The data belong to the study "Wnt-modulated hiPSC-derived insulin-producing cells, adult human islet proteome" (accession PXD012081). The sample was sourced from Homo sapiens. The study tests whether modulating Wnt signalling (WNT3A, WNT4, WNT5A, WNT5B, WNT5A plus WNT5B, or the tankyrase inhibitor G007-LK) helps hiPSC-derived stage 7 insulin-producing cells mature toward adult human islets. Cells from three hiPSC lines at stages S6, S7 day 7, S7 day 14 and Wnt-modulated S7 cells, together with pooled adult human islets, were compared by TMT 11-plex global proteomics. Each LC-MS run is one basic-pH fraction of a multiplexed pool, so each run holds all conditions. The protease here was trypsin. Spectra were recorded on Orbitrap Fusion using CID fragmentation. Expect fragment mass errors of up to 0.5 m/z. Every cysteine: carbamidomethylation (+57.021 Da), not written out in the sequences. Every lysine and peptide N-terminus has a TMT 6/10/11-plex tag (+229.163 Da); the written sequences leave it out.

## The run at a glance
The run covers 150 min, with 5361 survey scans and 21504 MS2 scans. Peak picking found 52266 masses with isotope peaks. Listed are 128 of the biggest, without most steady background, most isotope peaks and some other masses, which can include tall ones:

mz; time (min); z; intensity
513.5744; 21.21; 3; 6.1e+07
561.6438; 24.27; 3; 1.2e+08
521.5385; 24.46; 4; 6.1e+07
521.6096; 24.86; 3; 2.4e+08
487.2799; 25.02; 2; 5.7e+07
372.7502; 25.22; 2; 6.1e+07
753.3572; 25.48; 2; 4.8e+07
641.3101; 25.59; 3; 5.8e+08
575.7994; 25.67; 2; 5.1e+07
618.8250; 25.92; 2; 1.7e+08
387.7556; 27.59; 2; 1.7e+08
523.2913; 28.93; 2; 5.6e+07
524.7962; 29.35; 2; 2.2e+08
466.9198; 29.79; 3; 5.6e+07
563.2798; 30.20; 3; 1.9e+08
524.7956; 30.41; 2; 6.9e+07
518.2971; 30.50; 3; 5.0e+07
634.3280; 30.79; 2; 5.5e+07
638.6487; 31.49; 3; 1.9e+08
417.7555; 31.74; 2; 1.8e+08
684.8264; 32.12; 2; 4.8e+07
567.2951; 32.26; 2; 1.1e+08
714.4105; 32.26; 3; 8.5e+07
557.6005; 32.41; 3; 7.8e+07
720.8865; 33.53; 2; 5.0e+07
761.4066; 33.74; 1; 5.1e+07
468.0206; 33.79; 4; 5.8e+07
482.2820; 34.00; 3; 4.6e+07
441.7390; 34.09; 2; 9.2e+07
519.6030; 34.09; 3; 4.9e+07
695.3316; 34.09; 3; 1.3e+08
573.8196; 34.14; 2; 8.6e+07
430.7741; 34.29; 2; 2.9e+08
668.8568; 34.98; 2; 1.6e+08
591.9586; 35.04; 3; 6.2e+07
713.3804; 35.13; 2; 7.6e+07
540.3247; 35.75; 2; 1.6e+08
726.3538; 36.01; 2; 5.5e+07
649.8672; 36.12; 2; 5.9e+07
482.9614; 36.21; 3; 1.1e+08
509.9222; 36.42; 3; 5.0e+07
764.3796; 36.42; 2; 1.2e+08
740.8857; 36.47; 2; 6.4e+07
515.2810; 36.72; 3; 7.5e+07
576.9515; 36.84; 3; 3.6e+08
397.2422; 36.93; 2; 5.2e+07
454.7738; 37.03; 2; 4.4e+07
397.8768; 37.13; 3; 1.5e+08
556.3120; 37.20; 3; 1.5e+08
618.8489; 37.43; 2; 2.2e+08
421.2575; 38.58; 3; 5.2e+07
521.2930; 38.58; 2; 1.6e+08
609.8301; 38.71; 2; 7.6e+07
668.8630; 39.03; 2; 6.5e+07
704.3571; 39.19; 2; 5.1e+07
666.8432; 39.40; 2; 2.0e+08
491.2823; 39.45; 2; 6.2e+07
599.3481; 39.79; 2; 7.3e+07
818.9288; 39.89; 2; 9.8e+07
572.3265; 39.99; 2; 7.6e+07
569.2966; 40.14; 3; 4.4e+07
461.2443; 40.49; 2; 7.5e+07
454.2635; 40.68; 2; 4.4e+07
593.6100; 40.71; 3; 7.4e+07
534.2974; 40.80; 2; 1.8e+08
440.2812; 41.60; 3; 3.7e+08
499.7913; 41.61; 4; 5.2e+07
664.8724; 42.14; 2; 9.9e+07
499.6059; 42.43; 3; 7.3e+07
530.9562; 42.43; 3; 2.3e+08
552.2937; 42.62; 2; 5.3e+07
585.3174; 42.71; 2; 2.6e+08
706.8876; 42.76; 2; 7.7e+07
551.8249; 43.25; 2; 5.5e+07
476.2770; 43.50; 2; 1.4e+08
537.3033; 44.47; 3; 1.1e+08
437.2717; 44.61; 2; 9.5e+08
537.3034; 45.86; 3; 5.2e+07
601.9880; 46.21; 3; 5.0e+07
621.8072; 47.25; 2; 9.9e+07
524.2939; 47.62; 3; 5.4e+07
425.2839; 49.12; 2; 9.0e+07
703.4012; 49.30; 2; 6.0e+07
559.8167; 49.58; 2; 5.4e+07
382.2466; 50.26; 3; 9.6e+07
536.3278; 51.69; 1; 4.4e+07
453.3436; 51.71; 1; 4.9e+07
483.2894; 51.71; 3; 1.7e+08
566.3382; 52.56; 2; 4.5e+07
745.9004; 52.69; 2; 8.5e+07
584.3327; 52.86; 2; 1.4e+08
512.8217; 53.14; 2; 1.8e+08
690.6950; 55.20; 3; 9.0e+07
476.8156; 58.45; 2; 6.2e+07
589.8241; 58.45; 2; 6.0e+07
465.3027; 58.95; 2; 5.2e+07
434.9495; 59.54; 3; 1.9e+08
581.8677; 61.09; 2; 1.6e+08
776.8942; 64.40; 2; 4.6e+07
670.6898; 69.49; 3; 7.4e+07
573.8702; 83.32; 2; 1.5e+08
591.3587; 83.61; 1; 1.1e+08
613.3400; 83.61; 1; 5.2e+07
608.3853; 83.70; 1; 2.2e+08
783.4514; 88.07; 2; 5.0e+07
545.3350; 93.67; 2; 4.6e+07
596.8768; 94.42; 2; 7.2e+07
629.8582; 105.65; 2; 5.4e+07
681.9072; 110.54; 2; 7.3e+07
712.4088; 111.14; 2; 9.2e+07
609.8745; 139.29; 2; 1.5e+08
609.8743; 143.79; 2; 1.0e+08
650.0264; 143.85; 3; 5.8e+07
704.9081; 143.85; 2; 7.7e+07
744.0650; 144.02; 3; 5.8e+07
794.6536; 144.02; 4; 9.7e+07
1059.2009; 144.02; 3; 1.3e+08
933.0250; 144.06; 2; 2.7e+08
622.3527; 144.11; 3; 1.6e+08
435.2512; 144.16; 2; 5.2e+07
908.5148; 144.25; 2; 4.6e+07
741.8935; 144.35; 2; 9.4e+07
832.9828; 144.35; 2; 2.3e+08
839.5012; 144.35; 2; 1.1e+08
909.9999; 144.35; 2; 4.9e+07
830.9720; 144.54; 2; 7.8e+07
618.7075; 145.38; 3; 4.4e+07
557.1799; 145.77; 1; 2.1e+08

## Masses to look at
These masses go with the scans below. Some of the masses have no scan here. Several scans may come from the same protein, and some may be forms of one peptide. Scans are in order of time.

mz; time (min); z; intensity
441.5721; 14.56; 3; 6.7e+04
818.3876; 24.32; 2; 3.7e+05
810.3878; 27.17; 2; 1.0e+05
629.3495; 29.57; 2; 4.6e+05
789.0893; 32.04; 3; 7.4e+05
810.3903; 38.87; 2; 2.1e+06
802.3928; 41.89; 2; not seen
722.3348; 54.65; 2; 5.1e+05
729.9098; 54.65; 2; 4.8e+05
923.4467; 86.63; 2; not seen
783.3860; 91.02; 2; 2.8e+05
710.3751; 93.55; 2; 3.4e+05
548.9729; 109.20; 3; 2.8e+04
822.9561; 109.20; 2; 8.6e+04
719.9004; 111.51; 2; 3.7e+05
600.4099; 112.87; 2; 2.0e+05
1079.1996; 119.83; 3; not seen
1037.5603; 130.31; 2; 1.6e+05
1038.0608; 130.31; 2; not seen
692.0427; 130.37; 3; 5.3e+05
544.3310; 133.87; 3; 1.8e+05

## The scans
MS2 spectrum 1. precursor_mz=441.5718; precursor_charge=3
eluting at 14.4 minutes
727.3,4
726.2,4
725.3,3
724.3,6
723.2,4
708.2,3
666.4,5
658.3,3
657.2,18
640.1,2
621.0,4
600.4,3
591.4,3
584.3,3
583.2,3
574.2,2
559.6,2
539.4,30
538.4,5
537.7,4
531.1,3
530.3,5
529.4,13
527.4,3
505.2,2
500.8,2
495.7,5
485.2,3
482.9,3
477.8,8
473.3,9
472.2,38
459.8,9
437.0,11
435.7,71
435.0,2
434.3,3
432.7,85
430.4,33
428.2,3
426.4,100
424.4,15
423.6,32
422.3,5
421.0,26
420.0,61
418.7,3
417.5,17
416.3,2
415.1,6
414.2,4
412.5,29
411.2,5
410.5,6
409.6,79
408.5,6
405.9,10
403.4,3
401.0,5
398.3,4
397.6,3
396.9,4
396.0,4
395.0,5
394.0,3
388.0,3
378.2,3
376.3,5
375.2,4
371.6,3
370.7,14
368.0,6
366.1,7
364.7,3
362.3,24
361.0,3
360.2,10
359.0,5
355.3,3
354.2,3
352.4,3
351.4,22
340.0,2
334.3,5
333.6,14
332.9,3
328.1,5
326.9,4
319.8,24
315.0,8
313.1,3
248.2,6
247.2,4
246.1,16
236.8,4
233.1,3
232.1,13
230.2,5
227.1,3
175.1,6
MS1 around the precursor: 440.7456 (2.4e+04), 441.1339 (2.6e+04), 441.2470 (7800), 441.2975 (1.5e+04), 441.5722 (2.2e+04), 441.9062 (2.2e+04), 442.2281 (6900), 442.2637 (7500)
Proposed peptides:
- ELGHGQPEAR [99%]
Source protein: Histone deacetylase 7 (HDAC7, Q8WUI4)
Fragment annotation:
m/z 175.1: y1
m/z 246.1: y2
m/z 333.6: b4^2
m/z 362.3: b5^2
m/z 375.2: y3
m/z 417.5: b6-H2O^2 or y8-H2O^2
m/z 426.4: y8^2 or b6^2
m/z 435.7: p-H2O^3
m/z 472.2: y4 or b2
m/z 529.4: b3
m/z 530.3: b3 iso1
m/z 539.4: b8^2
m/z 600.4: y5
m/z 657.2: y6
m/z 658.3: y6 iso1
m/z 666.4: b4

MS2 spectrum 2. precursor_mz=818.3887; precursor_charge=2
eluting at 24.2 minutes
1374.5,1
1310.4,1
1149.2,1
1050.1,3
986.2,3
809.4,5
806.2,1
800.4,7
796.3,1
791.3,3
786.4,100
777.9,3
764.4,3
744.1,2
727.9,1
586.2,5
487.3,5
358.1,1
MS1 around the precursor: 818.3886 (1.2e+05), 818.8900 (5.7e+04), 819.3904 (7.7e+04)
Proposed peptides:
- QEVPM(ox)CTGPESR [90%]
Source protein: Constitutive coactivator of peroxisome proliferator-activated receptor gamma (FAM120B, Q96EK7)
Fragment annotation:
m/z 358.1: b1
m/z 487.3: b2
m/z 586.2: b3
m/z 809.4: p-H2O^2
m/z 1050.1: y9
m/z 1374.5: b10

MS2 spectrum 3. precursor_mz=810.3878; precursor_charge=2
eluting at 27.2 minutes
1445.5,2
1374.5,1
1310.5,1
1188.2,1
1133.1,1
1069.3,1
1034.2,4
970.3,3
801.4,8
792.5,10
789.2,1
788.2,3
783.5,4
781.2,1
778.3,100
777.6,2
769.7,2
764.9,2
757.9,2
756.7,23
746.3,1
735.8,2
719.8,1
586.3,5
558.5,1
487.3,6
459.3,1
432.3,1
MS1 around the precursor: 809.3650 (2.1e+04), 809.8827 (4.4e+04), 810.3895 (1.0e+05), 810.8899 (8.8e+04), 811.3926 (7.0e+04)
Proposed peptides:
- QEVPMCTGPESR [40%]
- QEVPM(ox)CTGPEAR [15%]
- none of these [45%]
More than one sequence is compatible with the scan.
Source protein: Constitutive coactivator of peroxisome proliferator-activated receptor gamma (FAM120B, Q96EK7), if the peptide is right
Fragment annotation (top candidate):
m/z 487.3: b2
m/z 586.3: b3
m/z 788.2: y7-H2O
m/z 801.4: p-H2O^2
m/z 1034.2: y9
m/z 1445.5: b11

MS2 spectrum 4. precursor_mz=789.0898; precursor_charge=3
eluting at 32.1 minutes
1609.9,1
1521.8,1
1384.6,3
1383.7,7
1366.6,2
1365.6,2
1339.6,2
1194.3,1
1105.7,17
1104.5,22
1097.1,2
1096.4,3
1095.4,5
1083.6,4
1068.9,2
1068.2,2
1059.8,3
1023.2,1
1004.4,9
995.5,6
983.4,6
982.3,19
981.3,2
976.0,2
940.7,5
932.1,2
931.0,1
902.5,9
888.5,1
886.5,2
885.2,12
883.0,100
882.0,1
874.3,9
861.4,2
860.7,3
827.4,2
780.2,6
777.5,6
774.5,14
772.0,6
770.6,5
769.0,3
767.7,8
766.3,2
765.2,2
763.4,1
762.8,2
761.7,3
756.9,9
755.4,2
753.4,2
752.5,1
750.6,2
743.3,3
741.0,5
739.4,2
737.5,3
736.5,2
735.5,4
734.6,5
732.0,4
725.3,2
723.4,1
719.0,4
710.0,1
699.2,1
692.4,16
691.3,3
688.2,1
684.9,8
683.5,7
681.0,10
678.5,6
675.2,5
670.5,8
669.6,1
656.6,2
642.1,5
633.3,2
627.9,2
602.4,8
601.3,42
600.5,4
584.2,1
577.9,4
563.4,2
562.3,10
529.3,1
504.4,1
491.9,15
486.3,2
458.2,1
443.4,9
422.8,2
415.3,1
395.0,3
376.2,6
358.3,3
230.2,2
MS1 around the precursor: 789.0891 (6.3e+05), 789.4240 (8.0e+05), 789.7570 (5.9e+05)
Proposed peptides:
- QGAN(deam)SRPVNQTPPPEGEK [99%]
Source protein: Tumor necrosis factor receptor superfamily member 16 (NGFR, P08138)
Fragment annotation:
m/z 376.2: y1
m/z 443.4: y6^2
m/z 486.3: b3
m/z 491.9: y7^2
m/z 562.3: y3
m/z 563.4: y3 iso1
m/z 577.9: b9^2
m/z 601.3: b4
m/z 602.4: b4 iso1
m/z 642.1: b10^2
m/z 670.5: y17^3 or b5-H2O
m/z 683.5: b11-H2O^2
m/z 691.3: y4
m/z 692.4: b11^2
m/z 732.0: b12-H2O^2
m/z 741.0: b12^2
m/z 827.4: b6-NH3
m/z 874.3: y14-H2O^2 or y14-NH3^2
m/z 883.0: y14^2
m/z 885.2: y6
m/z 902.5: b15^2
m/z 940.7: y15^2
m/z 982.3: y7
m/z 983.4: y7 iso1
m/z 1004.4: y17^2
m/z 1083.6: y8
m/z 1383.7: b11
m/z 1384.6: b11 iso1

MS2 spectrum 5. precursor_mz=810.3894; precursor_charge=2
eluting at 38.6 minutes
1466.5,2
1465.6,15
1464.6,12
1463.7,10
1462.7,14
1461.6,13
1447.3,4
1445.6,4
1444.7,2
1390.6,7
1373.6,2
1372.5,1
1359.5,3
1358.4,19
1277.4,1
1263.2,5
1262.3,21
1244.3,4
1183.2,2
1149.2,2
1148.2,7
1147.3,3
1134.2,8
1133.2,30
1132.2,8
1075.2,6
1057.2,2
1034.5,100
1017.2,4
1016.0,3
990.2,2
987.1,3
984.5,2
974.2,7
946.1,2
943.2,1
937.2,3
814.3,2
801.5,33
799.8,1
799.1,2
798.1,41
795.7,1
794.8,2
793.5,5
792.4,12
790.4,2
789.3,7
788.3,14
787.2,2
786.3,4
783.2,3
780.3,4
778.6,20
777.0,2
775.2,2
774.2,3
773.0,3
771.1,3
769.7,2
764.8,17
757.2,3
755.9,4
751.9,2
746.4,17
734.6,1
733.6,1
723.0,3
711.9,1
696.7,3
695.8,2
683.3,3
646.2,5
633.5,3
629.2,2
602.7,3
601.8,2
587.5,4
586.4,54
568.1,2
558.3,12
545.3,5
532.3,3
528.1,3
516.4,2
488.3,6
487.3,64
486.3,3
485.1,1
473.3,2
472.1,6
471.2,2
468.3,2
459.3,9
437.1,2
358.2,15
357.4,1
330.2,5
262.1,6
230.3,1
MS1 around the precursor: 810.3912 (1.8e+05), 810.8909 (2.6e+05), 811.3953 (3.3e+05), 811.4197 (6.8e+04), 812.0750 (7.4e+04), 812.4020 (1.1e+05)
Against scan 2, this peptide measures about 16.00 Da lighter. Shared peaks include that scan's b1, b2 and b3. Moved by the same mass: that scan's b10 to 1358.4, y9 to 1034.5.
Proposed peptides:
- QEVPMCTGPESR [99%]
Source protein: Constitutive coactivator of peroxisome proliferator-activated receptor gamma (FAM120B, Q96EK7)
Fragment annotation:
m/z 262.1: y2
m/z 330.2: a1
m/z 358.2: b1
m/z 459.3: a2
m/z 487.3: b2
m/z 528.1: y5-NH3
m/z 545.3: y5
m/z 558.3: a3 or y10-H2O^2
m/z 586.4: b3
m/z 587.5: b3 iso1
m/z 646.2: y6
m/z 683.3: b4
m/z 786.3: a5
m/z 788.3: y7-H2O
m/z 801.5: p-H2O^2
m/z 814.3: b5
m/z 937.2: y8
m/z 974.2: b6
m/z 1017.2: y9-NH3
m/z 1034.5: y9
m/z 1075.2: b7
m/z 1132.2: b8
m/z 1133.2: y10
m/z 1134.2: y10 iso1
m/z 1244.3: y11-H2O
m/z 1262.3: y11
m/z 1263.2: y11 iso1
m/z 1358.4: b10
m/z 1359.5: b10 iso1
m/z 1445.6: b11

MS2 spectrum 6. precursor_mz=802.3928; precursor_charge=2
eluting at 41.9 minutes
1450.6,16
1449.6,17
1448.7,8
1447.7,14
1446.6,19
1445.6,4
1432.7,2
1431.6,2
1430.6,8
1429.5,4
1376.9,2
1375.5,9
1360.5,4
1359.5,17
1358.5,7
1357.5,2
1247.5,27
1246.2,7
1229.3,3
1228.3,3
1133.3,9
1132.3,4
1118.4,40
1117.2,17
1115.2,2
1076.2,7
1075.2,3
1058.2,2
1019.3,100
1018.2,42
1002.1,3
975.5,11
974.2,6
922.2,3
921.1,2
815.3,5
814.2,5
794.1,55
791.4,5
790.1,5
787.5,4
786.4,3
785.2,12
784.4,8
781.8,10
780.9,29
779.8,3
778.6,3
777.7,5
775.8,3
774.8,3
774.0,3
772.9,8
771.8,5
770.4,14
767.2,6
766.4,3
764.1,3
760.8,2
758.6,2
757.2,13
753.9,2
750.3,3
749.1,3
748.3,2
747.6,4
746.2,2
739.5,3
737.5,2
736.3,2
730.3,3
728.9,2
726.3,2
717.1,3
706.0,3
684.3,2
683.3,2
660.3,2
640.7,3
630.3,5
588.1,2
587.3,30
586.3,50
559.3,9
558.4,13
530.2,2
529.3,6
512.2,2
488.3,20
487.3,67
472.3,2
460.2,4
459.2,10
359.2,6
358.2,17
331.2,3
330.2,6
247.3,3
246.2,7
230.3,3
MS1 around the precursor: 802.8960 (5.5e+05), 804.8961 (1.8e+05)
Proposed peptides:
- QEVPMCTGPEAR [99%]
Source protein: Constitutive coactivator of peroxisome proliferator-activated receptor gamma (FAM120B, Q96EK7)
Fragment annotation:
m/z 246.2: y2
m/z 330.2: a1
m/z 358.2: b1
m/z 359.2: b1 iso1
m/z 459.2: a2
m/z 472.3: y4
m/z 487.3: b2
m/z 488.3: b2 iso1
m/z 512.2: y5-NH3
m/z 529.3: y5
m/z 530.2: y5 iso1
m/z 558.4: a3
m/z 586.3: b3
m/z 630.3: y6
m/z 683.3: b4
m/z 1018.2: y9
m/z 1117.2: y10
m/z 1358.5: b10
m/z 1429.5: b11

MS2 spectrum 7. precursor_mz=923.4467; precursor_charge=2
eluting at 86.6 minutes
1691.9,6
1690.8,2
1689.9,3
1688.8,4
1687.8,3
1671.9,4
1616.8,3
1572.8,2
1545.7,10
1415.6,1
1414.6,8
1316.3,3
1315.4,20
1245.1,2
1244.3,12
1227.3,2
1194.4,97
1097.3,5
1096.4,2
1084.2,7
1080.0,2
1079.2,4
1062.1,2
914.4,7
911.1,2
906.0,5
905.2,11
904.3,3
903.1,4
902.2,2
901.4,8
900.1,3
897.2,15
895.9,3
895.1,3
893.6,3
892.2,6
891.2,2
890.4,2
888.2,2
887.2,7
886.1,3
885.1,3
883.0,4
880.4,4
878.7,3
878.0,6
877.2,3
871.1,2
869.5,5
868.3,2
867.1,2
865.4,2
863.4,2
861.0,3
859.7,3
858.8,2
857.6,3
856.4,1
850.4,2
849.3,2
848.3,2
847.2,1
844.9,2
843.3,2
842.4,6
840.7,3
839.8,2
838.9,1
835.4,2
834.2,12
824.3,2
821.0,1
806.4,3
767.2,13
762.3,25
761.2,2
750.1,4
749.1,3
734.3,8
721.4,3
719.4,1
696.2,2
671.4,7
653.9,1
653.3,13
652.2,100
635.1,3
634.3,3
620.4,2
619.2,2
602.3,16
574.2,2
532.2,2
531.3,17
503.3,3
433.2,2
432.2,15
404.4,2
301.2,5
Proposed peptides:
- AMVACYPGN(deam)GTGYVR [99%]
Source protein: Egl nine homolog 1 (EGLN1, Q9GZT9) (or a close relative)
Fragment annotation:
m/z 301.2: b1
m/z 432.2: b2
m/z 433.2: b2 iso1
m/z 503.3: a3
m/z 531.3: b3
m/z 532.2: b3 iso1
m/z 574.2: a4
m/z 602.3: b4
m/z 634.3: y6-H2O
m/z 652.2: y6
m/z 653.3: y6 iso1
m/z 734.3: a5
m/z 762.3: b5
m/z 767.2: y7
m/z 806.4: y8-H2O
m/z 897.2: a6
m/z 914.4: p-H2O^2
m/z 1194.4: b9
m/z 1244.3: y11
m/z 1245.1: y11 iso1
m/z 1315.4: y12
m/z 1316.3: y12 iso1
m/z 1414.6: y13
m/z 1415.6: y13 iso1
m/z 1545.7: y14
m/z 1671.9: b14

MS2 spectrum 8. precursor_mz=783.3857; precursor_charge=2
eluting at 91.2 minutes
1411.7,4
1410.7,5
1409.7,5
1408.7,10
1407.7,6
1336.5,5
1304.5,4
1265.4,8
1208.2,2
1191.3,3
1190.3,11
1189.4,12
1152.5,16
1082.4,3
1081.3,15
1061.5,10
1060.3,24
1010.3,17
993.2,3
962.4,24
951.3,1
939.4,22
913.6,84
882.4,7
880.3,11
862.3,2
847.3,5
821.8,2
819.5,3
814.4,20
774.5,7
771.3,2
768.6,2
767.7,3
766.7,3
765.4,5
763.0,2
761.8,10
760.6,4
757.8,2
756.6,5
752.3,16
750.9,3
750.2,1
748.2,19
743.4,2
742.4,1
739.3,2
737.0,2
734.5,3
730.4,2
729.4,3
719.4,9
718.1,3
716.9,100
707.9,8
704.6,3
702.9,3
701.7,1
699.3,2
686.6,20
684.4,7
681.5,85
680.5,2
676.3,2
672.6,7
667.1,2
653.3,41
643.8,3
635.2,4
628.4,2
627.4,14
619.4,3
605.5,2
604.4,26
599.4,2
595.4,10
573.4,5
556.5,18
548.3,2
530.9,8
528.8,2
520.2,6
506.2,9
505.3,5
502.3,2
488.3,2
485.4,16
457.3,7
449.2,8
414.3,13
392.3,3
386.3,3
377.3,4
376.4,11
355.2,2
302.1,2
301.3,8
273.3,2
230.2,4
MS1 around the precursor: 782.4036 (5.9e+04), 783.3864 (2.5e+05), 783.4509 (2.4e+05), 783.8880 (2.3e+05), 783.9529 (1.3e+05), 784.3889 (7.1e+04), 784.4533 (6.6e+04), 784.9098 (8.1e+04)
Proposed peptides:
- QSQIQVFEDGAD [99%]
Source protein: Dynactin subunit 1 (DCTN1, Q14203)
Fragment annotation:
m/z 506.2: y5
m/z 556.5: b3-NH3
m/z 573.4: b3
m/z 635.2: y6-H2O
m/z 653.3: y6
m/z 686.6: b4
m/z 752.3: y7
m/z 774.5: p-H2O^2
m/z 814.4: b5
m/z 880.3: y8
m/z 913.6: b6
m/z 1304.5: b9

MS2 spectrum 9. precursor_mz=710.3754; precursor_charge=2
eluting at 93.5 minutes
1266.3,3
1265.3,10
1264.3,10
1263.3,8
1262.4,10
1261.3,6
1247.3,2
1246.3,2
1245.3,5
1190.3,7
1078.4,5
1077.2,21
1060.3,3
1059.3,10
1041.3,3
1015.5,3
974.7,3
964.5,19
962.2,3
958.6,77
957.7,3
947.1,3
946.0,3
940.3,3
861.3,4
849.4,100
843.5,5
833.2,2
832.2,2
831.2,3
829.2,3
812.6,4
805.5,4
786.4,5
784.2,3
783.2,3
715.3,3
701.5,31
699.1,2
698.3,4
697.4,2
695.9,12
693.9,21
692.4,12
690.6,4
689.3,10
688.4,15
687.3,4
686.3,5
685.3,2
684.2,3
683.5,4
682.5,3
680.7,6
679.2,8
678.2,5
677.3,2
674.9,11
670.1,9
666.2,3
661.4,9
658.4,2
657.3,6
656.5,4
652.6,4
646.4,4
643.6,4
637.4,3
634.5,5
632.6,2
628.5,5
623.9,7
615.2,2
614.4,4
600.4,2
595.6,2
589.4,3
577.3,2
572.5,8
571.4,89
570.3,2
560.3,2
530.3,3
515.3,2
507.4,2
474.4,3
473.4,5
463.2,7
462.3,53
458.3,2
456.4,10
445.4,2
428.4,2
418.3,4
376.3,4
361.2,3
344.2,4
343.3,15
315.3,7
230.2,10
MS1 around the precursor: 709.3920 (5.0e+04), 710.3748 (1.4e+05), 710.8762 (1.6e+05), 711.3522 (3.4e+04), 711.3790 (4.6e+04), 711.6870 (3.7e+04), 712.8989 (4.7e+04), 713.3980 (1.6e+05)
Proposed peptides:
- LLN(deam)GSAGDTWR [99%]
Source protein: Tumor necrosis factor receptor superfamily member 16 (NGFR, P08138)
Fragment annotation:
m/z 315.3: a1
m/z 343.3: b1
m/z 361.2: y2
m/z 428.4: a2
m/z 456.4: b2
m/z 462.3: y3
m/z 463.2: y3 iso1
m/z 560.3: y4-NH3
m/z 571.4: b3
m/z 572.5: b3 iso1
m/z 577.3: y4
m/z 600.4: a4
m/z 628.5: b4
m/z 688.4: y6-NH3
m/z 697.4: b5-H2O
m/z 698.3: b5-NH3
m/z 701.5: p-H2O^2
m/z 843.5: b7
m/z 849.4: y8
m/z 958.6: b8
m/z 964.5: y9

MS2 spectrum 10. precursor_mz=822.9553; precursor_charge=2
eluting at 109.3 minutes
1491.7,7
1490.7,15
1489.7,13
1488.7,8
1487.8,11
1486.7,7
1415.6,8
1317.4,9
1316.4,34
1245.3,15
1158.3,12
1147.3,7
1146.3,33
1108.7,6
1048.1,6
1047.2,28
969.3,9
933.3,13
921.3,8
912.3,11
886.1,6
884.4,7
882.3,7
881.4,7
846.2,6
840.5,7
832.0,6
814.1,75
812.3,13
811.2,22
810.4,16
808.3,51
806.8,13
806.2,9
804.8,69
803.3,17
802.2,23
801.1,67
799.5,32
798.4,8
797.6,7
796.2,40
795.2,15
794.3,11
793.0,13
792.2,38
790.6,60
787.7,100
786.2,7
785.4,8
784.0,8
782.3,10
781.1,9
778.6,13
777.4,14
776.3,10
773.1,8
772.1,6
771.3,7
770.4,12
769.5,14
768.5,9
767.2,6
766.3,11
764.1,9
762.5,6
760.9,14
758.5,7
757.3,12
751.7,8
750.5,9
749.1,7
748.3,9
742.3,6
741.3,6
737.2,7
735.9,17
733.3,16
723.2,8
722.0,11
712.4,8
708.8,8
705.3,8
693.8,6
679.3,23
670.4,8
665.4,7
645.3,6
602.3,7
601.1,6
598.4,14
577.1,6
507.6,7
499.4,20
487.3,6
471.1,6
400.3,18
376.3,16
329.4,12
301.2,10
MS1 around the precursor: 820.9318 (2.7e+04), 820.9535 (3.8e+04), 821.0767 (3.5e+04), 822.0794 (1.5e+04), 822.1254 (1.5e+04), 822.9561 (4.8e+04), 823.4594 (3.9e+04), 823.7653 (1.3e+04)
Proposed peptides:
- VAVVNSLGLNNCR [99%]
Source protein: Transcription factor SOX-5 (SOX5, P35711)
Fragment annotation:
m/z 301.2: a1
m/z 400.3: b2
m/z 471.1: a3
m/z 499.4: b3
m/z 598.4: b4
m/z 712.4: b5
m/z 733.3: y6
m/z 782.3: b6-NH3
m/z 799.5: b6
m/z 814.1: p-H2O^2
m/z 846.2: y7
m/z 912.3: b7
m/z 933.3: y8
m/z 969.3: b8
m/z 1047.2: y9
m/z 1048.1: y9 iso1
m/z 1146.3: y10
m/z 1147.3: y10 iso1
m/z 1245.3: y11
m/z 1316.4: y12
m/z 1317.4: y12 iso1

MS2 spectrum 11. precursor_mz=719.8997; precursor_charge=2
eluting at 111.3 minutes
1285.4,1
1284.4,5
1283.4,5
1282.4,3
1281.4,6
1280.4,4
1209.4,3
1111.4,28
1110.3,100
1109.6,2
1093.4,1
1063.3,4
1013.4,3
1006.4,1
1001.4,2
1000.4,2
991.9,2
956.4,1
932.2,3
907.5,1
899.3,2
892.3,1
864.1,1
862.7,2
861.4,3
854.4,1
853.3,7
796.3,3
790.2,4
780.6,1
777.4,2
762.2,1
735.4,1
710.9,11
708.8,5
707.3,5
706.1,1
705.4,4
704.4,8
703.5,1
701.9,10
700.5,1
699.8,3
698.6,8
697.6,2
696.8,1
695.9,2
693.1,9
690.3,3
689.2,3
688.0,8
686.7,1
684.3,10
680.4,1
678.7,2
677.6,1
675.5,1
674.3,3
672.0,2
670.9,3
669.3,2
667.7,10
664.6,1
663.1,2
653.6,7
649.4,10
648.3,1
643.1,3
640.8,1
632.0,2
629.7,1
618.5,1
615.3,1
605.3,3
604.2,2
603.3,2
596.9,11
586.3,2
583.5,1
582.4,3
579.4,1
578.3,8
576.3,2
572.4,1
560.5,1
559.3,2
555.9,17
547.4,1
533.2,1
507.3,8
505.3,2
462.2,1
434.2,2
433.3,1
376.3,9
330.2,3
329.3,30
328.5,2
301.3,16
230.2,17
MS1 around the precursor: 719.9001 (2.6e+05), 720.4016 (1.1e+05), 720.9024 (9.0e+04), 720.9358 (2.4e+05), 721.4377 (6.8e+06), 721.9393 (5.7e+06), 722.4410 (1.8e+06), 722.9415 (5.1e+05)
Proposed peptides:
- VPCGFAAMK [99%]
Source protein: ER degradation-enhancing alpha-mannosidase-like protein 3 (EDEM3, Q9BZQ6)
Fragment annotation:
m/z 301.3: a1
m/z 329.3: b1
m/z 376.3: y1
m/z 507.3: y2
m/z 555.9: y8^2
m/z 578.3: y3
m/z 579.4: y3 iso1
m/z 649.4: y4
m/z 710.9: p-H2O^2
m/z 861.4: b6
m/z 1013.4: y7

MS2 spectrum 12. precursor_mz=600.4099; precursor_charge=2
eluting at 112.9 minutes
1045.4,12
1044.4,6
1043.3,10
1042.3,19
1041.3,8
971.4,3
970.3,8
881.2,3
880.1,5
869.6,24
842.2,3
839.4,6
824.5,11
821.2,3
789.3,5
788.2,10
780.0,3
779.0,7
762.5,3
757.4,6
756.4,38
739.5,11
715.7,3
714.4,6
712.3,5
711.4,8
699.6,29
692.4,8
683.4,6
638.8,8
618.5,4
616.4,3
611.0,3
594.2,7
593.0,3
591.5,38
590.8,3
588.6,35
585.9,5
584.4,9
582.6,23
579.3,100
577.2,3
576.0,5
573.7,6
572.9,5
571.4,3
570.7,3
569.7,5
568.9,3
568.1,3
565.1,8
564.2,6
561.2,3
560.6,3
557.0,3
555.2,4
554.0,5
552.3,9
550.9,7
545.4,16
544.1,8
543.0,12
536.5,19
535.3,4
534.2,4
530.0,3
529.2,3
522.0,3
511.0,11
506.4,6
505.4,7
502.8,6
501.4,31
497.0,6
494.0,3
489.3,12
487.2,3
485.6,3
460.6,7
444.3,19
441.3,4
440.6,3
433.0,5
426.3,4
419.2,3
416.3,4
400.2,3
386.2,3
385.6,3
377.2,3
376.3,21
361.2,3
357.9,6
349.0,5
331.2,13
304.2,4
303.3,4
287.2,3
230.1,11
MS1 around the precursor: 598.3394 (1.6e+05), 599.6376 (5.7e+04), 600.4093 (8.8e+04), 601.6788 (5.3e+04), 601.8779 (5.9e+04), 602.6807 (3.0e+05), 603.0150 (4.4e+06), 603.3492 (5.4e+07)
Proposed peptides:
- TLGPILK [85%]
- none of these [15%]
Source protein: Interferon-related developmental regulator 1 (IFRD1, O00458)
Fragment annotation:
m/z 303.3: a1
m/z 331.2: b1
m/z 376.3: y1
m/z 377.2: y1 iso1
m/z 416.3: a2
m/z 426.3: b2-H2O
m/z 444.3: b2
m/z 489.3: y2
m/z 501.4: b3
m/z 584.4: y3-H2O
m/z 591.5: p-H2O^2
m/z 699.6: y4
m/z 711.4: b5
m/z 739.5: y5-NH3
m/z 756.4: y5
m/z 757.4: y5 iso1
m/z 824.5: b6
m/z 869.6: y6

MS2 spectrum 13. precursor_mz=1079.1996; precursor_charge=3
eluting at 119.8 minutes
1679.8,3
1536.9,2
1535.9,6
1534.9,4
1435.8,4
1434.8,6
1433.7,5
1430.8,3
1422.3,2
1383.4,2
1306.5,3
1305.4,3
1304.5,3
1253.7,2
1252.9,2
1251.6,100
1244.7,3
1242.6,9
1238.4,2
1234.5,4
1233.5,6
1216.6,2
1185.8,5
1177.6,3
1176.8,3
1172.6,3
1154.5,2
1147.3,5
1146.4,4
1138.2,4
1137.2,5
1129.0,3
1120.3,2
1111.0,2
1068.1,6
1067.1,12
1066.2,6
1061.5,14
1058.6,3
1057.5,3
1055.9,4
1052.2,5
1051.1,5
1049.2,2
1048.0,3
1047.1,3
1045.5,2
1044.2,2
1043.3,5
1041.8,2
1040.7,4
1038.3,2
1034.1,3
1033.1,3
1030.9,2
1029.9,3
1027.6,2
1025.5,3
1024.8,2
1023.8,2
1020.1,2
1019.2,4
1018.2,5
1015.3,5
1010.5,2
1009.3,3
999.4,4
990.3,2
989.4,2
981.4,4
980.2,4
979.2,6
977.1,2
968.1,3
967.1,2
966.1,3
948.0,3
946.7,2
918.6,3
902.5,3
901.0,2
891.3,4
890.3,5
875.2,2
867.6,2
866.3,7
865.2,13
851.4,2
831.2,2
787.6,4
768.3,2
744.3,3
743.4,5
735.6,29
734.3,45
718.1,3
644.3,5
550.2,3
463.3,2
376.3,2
Proposed peptides: not identified

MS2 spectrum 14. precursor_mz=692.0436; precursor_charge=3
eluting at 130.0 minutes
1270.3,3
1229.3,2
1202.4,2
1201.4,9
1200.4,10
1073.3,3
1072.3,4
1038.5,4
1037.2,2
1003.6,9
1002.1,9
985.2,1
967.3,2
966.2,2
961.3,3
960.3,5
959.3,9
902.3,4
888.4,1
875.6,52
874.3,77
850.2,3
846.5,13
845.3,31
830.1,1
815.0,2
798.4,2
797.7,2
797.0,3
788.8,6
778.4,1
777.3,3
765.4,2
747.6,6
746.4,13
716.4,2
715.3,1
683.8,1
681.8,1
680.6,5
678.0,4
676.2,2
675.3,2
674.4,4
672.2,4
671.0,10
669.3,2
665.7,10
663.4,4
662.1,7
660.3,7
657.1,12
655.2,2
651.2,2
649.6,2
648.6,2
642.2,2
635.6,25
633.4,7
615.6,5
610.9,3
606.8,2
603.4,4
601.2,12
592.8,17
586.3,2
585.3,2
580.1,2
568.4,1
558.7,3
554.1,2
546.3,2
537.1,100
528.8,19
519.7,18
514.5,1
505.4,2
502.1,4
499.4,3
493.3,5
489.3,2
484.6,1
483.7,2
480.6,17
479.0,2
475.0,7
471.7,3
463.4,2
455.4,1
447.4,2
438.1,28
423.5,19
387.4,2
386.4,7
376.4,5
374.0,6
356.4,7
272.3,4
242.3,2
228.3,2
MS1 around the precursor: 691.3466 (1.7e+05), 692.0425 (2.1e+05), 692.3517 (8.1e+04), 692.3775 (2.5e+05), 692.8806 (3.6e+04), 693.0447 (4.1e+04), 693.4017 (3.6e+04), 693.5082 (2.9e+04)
Proposed peptides:
- STSQLVNLQPDYINPR [99%]
Source protein: Constitutive coactivator of peroxisome proliferator-activated receptor gamma (FAM120B, Q96EK7)
Fragment annotation:
m/z 537.1: b8^2
m/z 601.2: b9^2
m/z 662.1: y5
m/z 746.4: b5
m/z 777.3: y6
m/z 778.4: y6 iso1
m/z 845.3: b6 or b13^2
m/z 874.3: y7
m/z 959.3: b7
m/z 960.3: b7 iso1
m/z 1002.1: y8
m/z 1200.4: b9
m/z 1201.4: b9 iso1

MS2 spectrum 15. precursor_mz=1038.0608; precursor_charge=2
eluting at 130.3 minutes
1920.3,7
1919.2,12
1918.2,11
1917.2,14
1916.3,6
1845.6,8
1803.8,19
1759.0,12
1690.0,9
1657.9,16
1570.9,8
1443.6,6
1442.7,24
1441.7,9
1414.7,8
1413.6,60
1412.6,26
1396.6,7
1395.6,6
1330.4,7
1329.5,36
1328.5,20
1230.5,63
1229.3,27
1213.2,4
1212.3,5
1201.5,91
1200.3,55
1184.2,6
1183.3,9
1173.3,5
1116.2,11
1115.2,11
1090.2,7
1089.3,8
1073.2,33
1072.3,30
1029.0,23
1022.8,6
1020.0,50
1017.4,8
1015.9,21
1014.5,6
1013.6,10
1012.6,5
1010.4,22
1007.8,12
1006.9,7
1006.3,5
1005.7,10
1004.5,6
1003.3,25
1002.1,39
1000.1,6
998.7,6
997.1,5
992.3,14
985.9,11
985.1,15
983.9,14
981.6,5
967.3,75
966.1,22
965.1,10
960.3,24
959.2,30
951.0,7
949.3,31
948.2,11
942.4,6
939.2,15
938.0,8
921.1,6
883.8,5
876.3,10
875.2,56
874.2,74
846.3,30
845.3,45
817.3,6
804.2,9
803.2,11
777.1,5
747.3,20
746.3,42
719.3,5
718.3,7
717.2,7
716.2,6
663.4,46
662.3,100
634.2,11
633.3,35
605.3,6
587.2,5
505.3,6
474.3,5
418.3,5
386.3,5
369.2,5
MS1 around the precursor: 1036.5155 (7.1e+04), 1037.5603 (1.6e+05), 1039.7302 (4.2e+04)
Proposed peptides:
- STSQLVNLQ(deam)PDYINPR [45%]
- STSQLVN(deam)LQPDYINPR [45%]
Source protein: Constitutive coactivator of peroxisome proliferator-activated receptor gamma (FAM120B, Q96EK7)
Fragment annotation (top candidate):
m/z 386.3: y3
m/z 418.3: b2
m/z 505.3: b3
m/z 605.3: a4
m/z 633.3: b4
m/z 634.2: b4 iso1
m/z 662.3: y5
m/z 663.4: y5 iso1
m/z 718.3: a5
m/z 746.3: b5
m/z 747.3: b5 iso1
m/z 777.1: y6
m/z 817.3: a6
m/z 845.3: b6
m/z 846.3: b6 iso1
m/z 874.2: y7
m/z 942.4: b7-NH3
m/z 959.2: b7
m/z 1029.0: p-H2O^2
m/z 1072.3: b8
m/z 1201.5: b9
m/z 1212.3: y10-H2O
m/z 1213.2: y10-H2O iso1
m/z 1230.5: y10
m/z 1329.5: y11
m/z 1330.4: y11 iso1
m/z 1395.6: b11-H2O
m/z 1396.6: b11-NH3
m/z 1413.6: b11
m/z 1414.7: b11 iso1
m/z 1442.7: y12
m/z 1443.6: y12 iso1
m/z 1657.9: y14
m/z 1759.0: y15
m/z 1803.8: b14

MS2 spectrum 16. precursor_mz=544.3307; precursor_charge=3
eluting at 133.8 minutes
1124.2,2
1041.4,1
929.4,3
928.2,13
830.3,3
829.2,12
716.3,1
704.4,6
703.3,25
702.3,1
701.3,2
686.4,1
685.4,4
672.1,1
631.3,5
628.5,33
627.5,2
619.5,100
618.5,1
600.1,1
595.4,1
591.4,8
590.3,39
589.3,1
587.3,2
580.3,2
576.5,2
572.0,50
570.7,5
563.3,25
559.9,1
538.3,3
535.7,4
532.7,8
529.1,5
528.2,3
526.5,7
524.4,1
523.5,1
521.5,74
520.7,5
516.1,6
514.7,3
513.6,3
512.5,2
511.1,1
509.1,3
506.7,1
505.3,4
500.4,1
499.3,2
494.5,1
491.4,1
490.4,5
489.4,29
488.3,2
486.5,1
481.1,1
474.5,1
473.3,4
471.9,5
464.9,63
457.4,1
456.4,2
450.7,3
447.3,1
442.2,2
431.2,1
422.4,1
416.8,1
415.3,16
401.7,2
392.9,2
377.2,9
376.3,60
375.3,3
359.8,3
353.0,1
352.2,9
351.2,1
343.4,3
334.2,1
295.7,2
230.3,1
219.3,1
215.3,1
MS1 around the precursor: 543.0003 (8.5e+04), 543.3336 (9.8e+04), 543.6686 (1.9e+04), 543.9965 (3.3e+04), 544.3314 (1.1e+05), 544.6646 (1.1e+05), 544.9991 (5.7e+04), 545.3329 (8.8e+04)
Proposed peptides:
- EDLNQVITIK [99%]
Source protein: Golgin subfamily B member 1 (GOLGB1, Q14789)
Fragment annotation:
m/z 352.2: y4^2
m/z 376.3: y1
m/z 377.2: y1 iso1
m/z 401.7: y5^2
m/z 415.3: b5^2
m/z 464.9: b6^2
m/z 489.4: y2
m/z 490.4: y2 iso1
m/z 521.5: b7^2
m/z 572.0: b8^2
m/z 590.3: y3
m/z 591.4: y3 iso1
m/z 619.5: b9-H2O^2
m/z 628.5: b9^2
m/z 685.4: y4-H2O
m/z 686.4: y4-H2O iso1
m/z 703.3: y4
m/z 704.4: y4 iso1
m/z 829.2: b5
m/z 830.3: b5 iso1
m/z 928.2: b6
m/z 929.4: b6 iso1

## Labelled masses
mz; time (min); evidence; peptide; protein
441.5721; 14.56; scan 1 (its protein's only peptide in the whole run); ELGHGQPEAR; HDAC7 (rests on one peptide)
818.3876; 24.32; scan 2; QEVPM(ox)CTGPESR; FAM120B
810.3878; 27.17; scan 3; QEVPMCTGPESR (only a guess); FAM120B, if the peptide is right
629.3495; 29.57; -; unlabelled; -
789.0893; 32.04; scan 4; QGAN(deam)SRPVNQTPPPEGEK; NGFR
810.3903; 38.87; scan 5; QEVPMCTGPESR; FAM120B
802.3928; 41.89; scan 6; QEVPMCTGPEAR; FAM120B
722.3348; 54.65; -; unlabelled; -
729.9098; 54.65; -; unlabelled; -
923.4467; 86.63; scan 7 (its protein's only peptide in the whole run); AMVACYPGN(deam)GTGYVR; EGLN1 (or a close relative) (rests on one peptide)
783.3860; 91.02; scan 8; QSQIQVFEDGAD; DCTN1
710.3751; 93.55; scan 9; LLN(deam)GSAGDTWR; NGFR
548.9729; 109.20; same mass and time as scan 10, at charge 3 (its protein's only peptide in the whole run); VAVVNSLGLNNCR; SOX5 (rests on one peptide)
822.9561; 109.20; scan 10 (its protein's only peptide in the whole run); VAVVNSLGLNNCR; SOX5 (rests on one peptide)
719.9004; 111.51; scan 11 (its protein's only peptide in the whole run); VPCGFAAMK; EDEM3 (rests on one peptide)
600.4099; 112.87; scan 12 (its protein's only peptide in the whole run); TLGPILK; IFRD1 (rests on one peptide)
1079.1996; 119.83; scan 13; unlabelled; -
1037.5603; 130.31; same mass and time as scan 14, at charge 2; STSQLVNLQPDYINPR; FAM120B
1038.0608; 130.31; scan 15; STSQLVNLQ(deam)PDYINPR (uncertain); FAM120B
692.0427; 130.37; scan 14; STSQLVNLQPDYINPR; FAM120B
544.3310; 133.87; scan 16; EDLNQVITIK; GOLGB1

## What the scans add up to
- Scans 2, 5, 6, 14 and 15: 3 peptides of Constitutive coactivator of peroxisome proliferator-activated receptor gamma (FAM120B, Q96EK7). These scans cover residues 351-362, 411-422 and 753-768 of its 910 residues. Scan 3 may belong here too.
- Scans 4 and 9: 2 peptides of Tumor necrosis factor receptor superfamily member 16 (NGFR, P08138). These scans cover residues 283-300 and 350-360 of its 427 residues.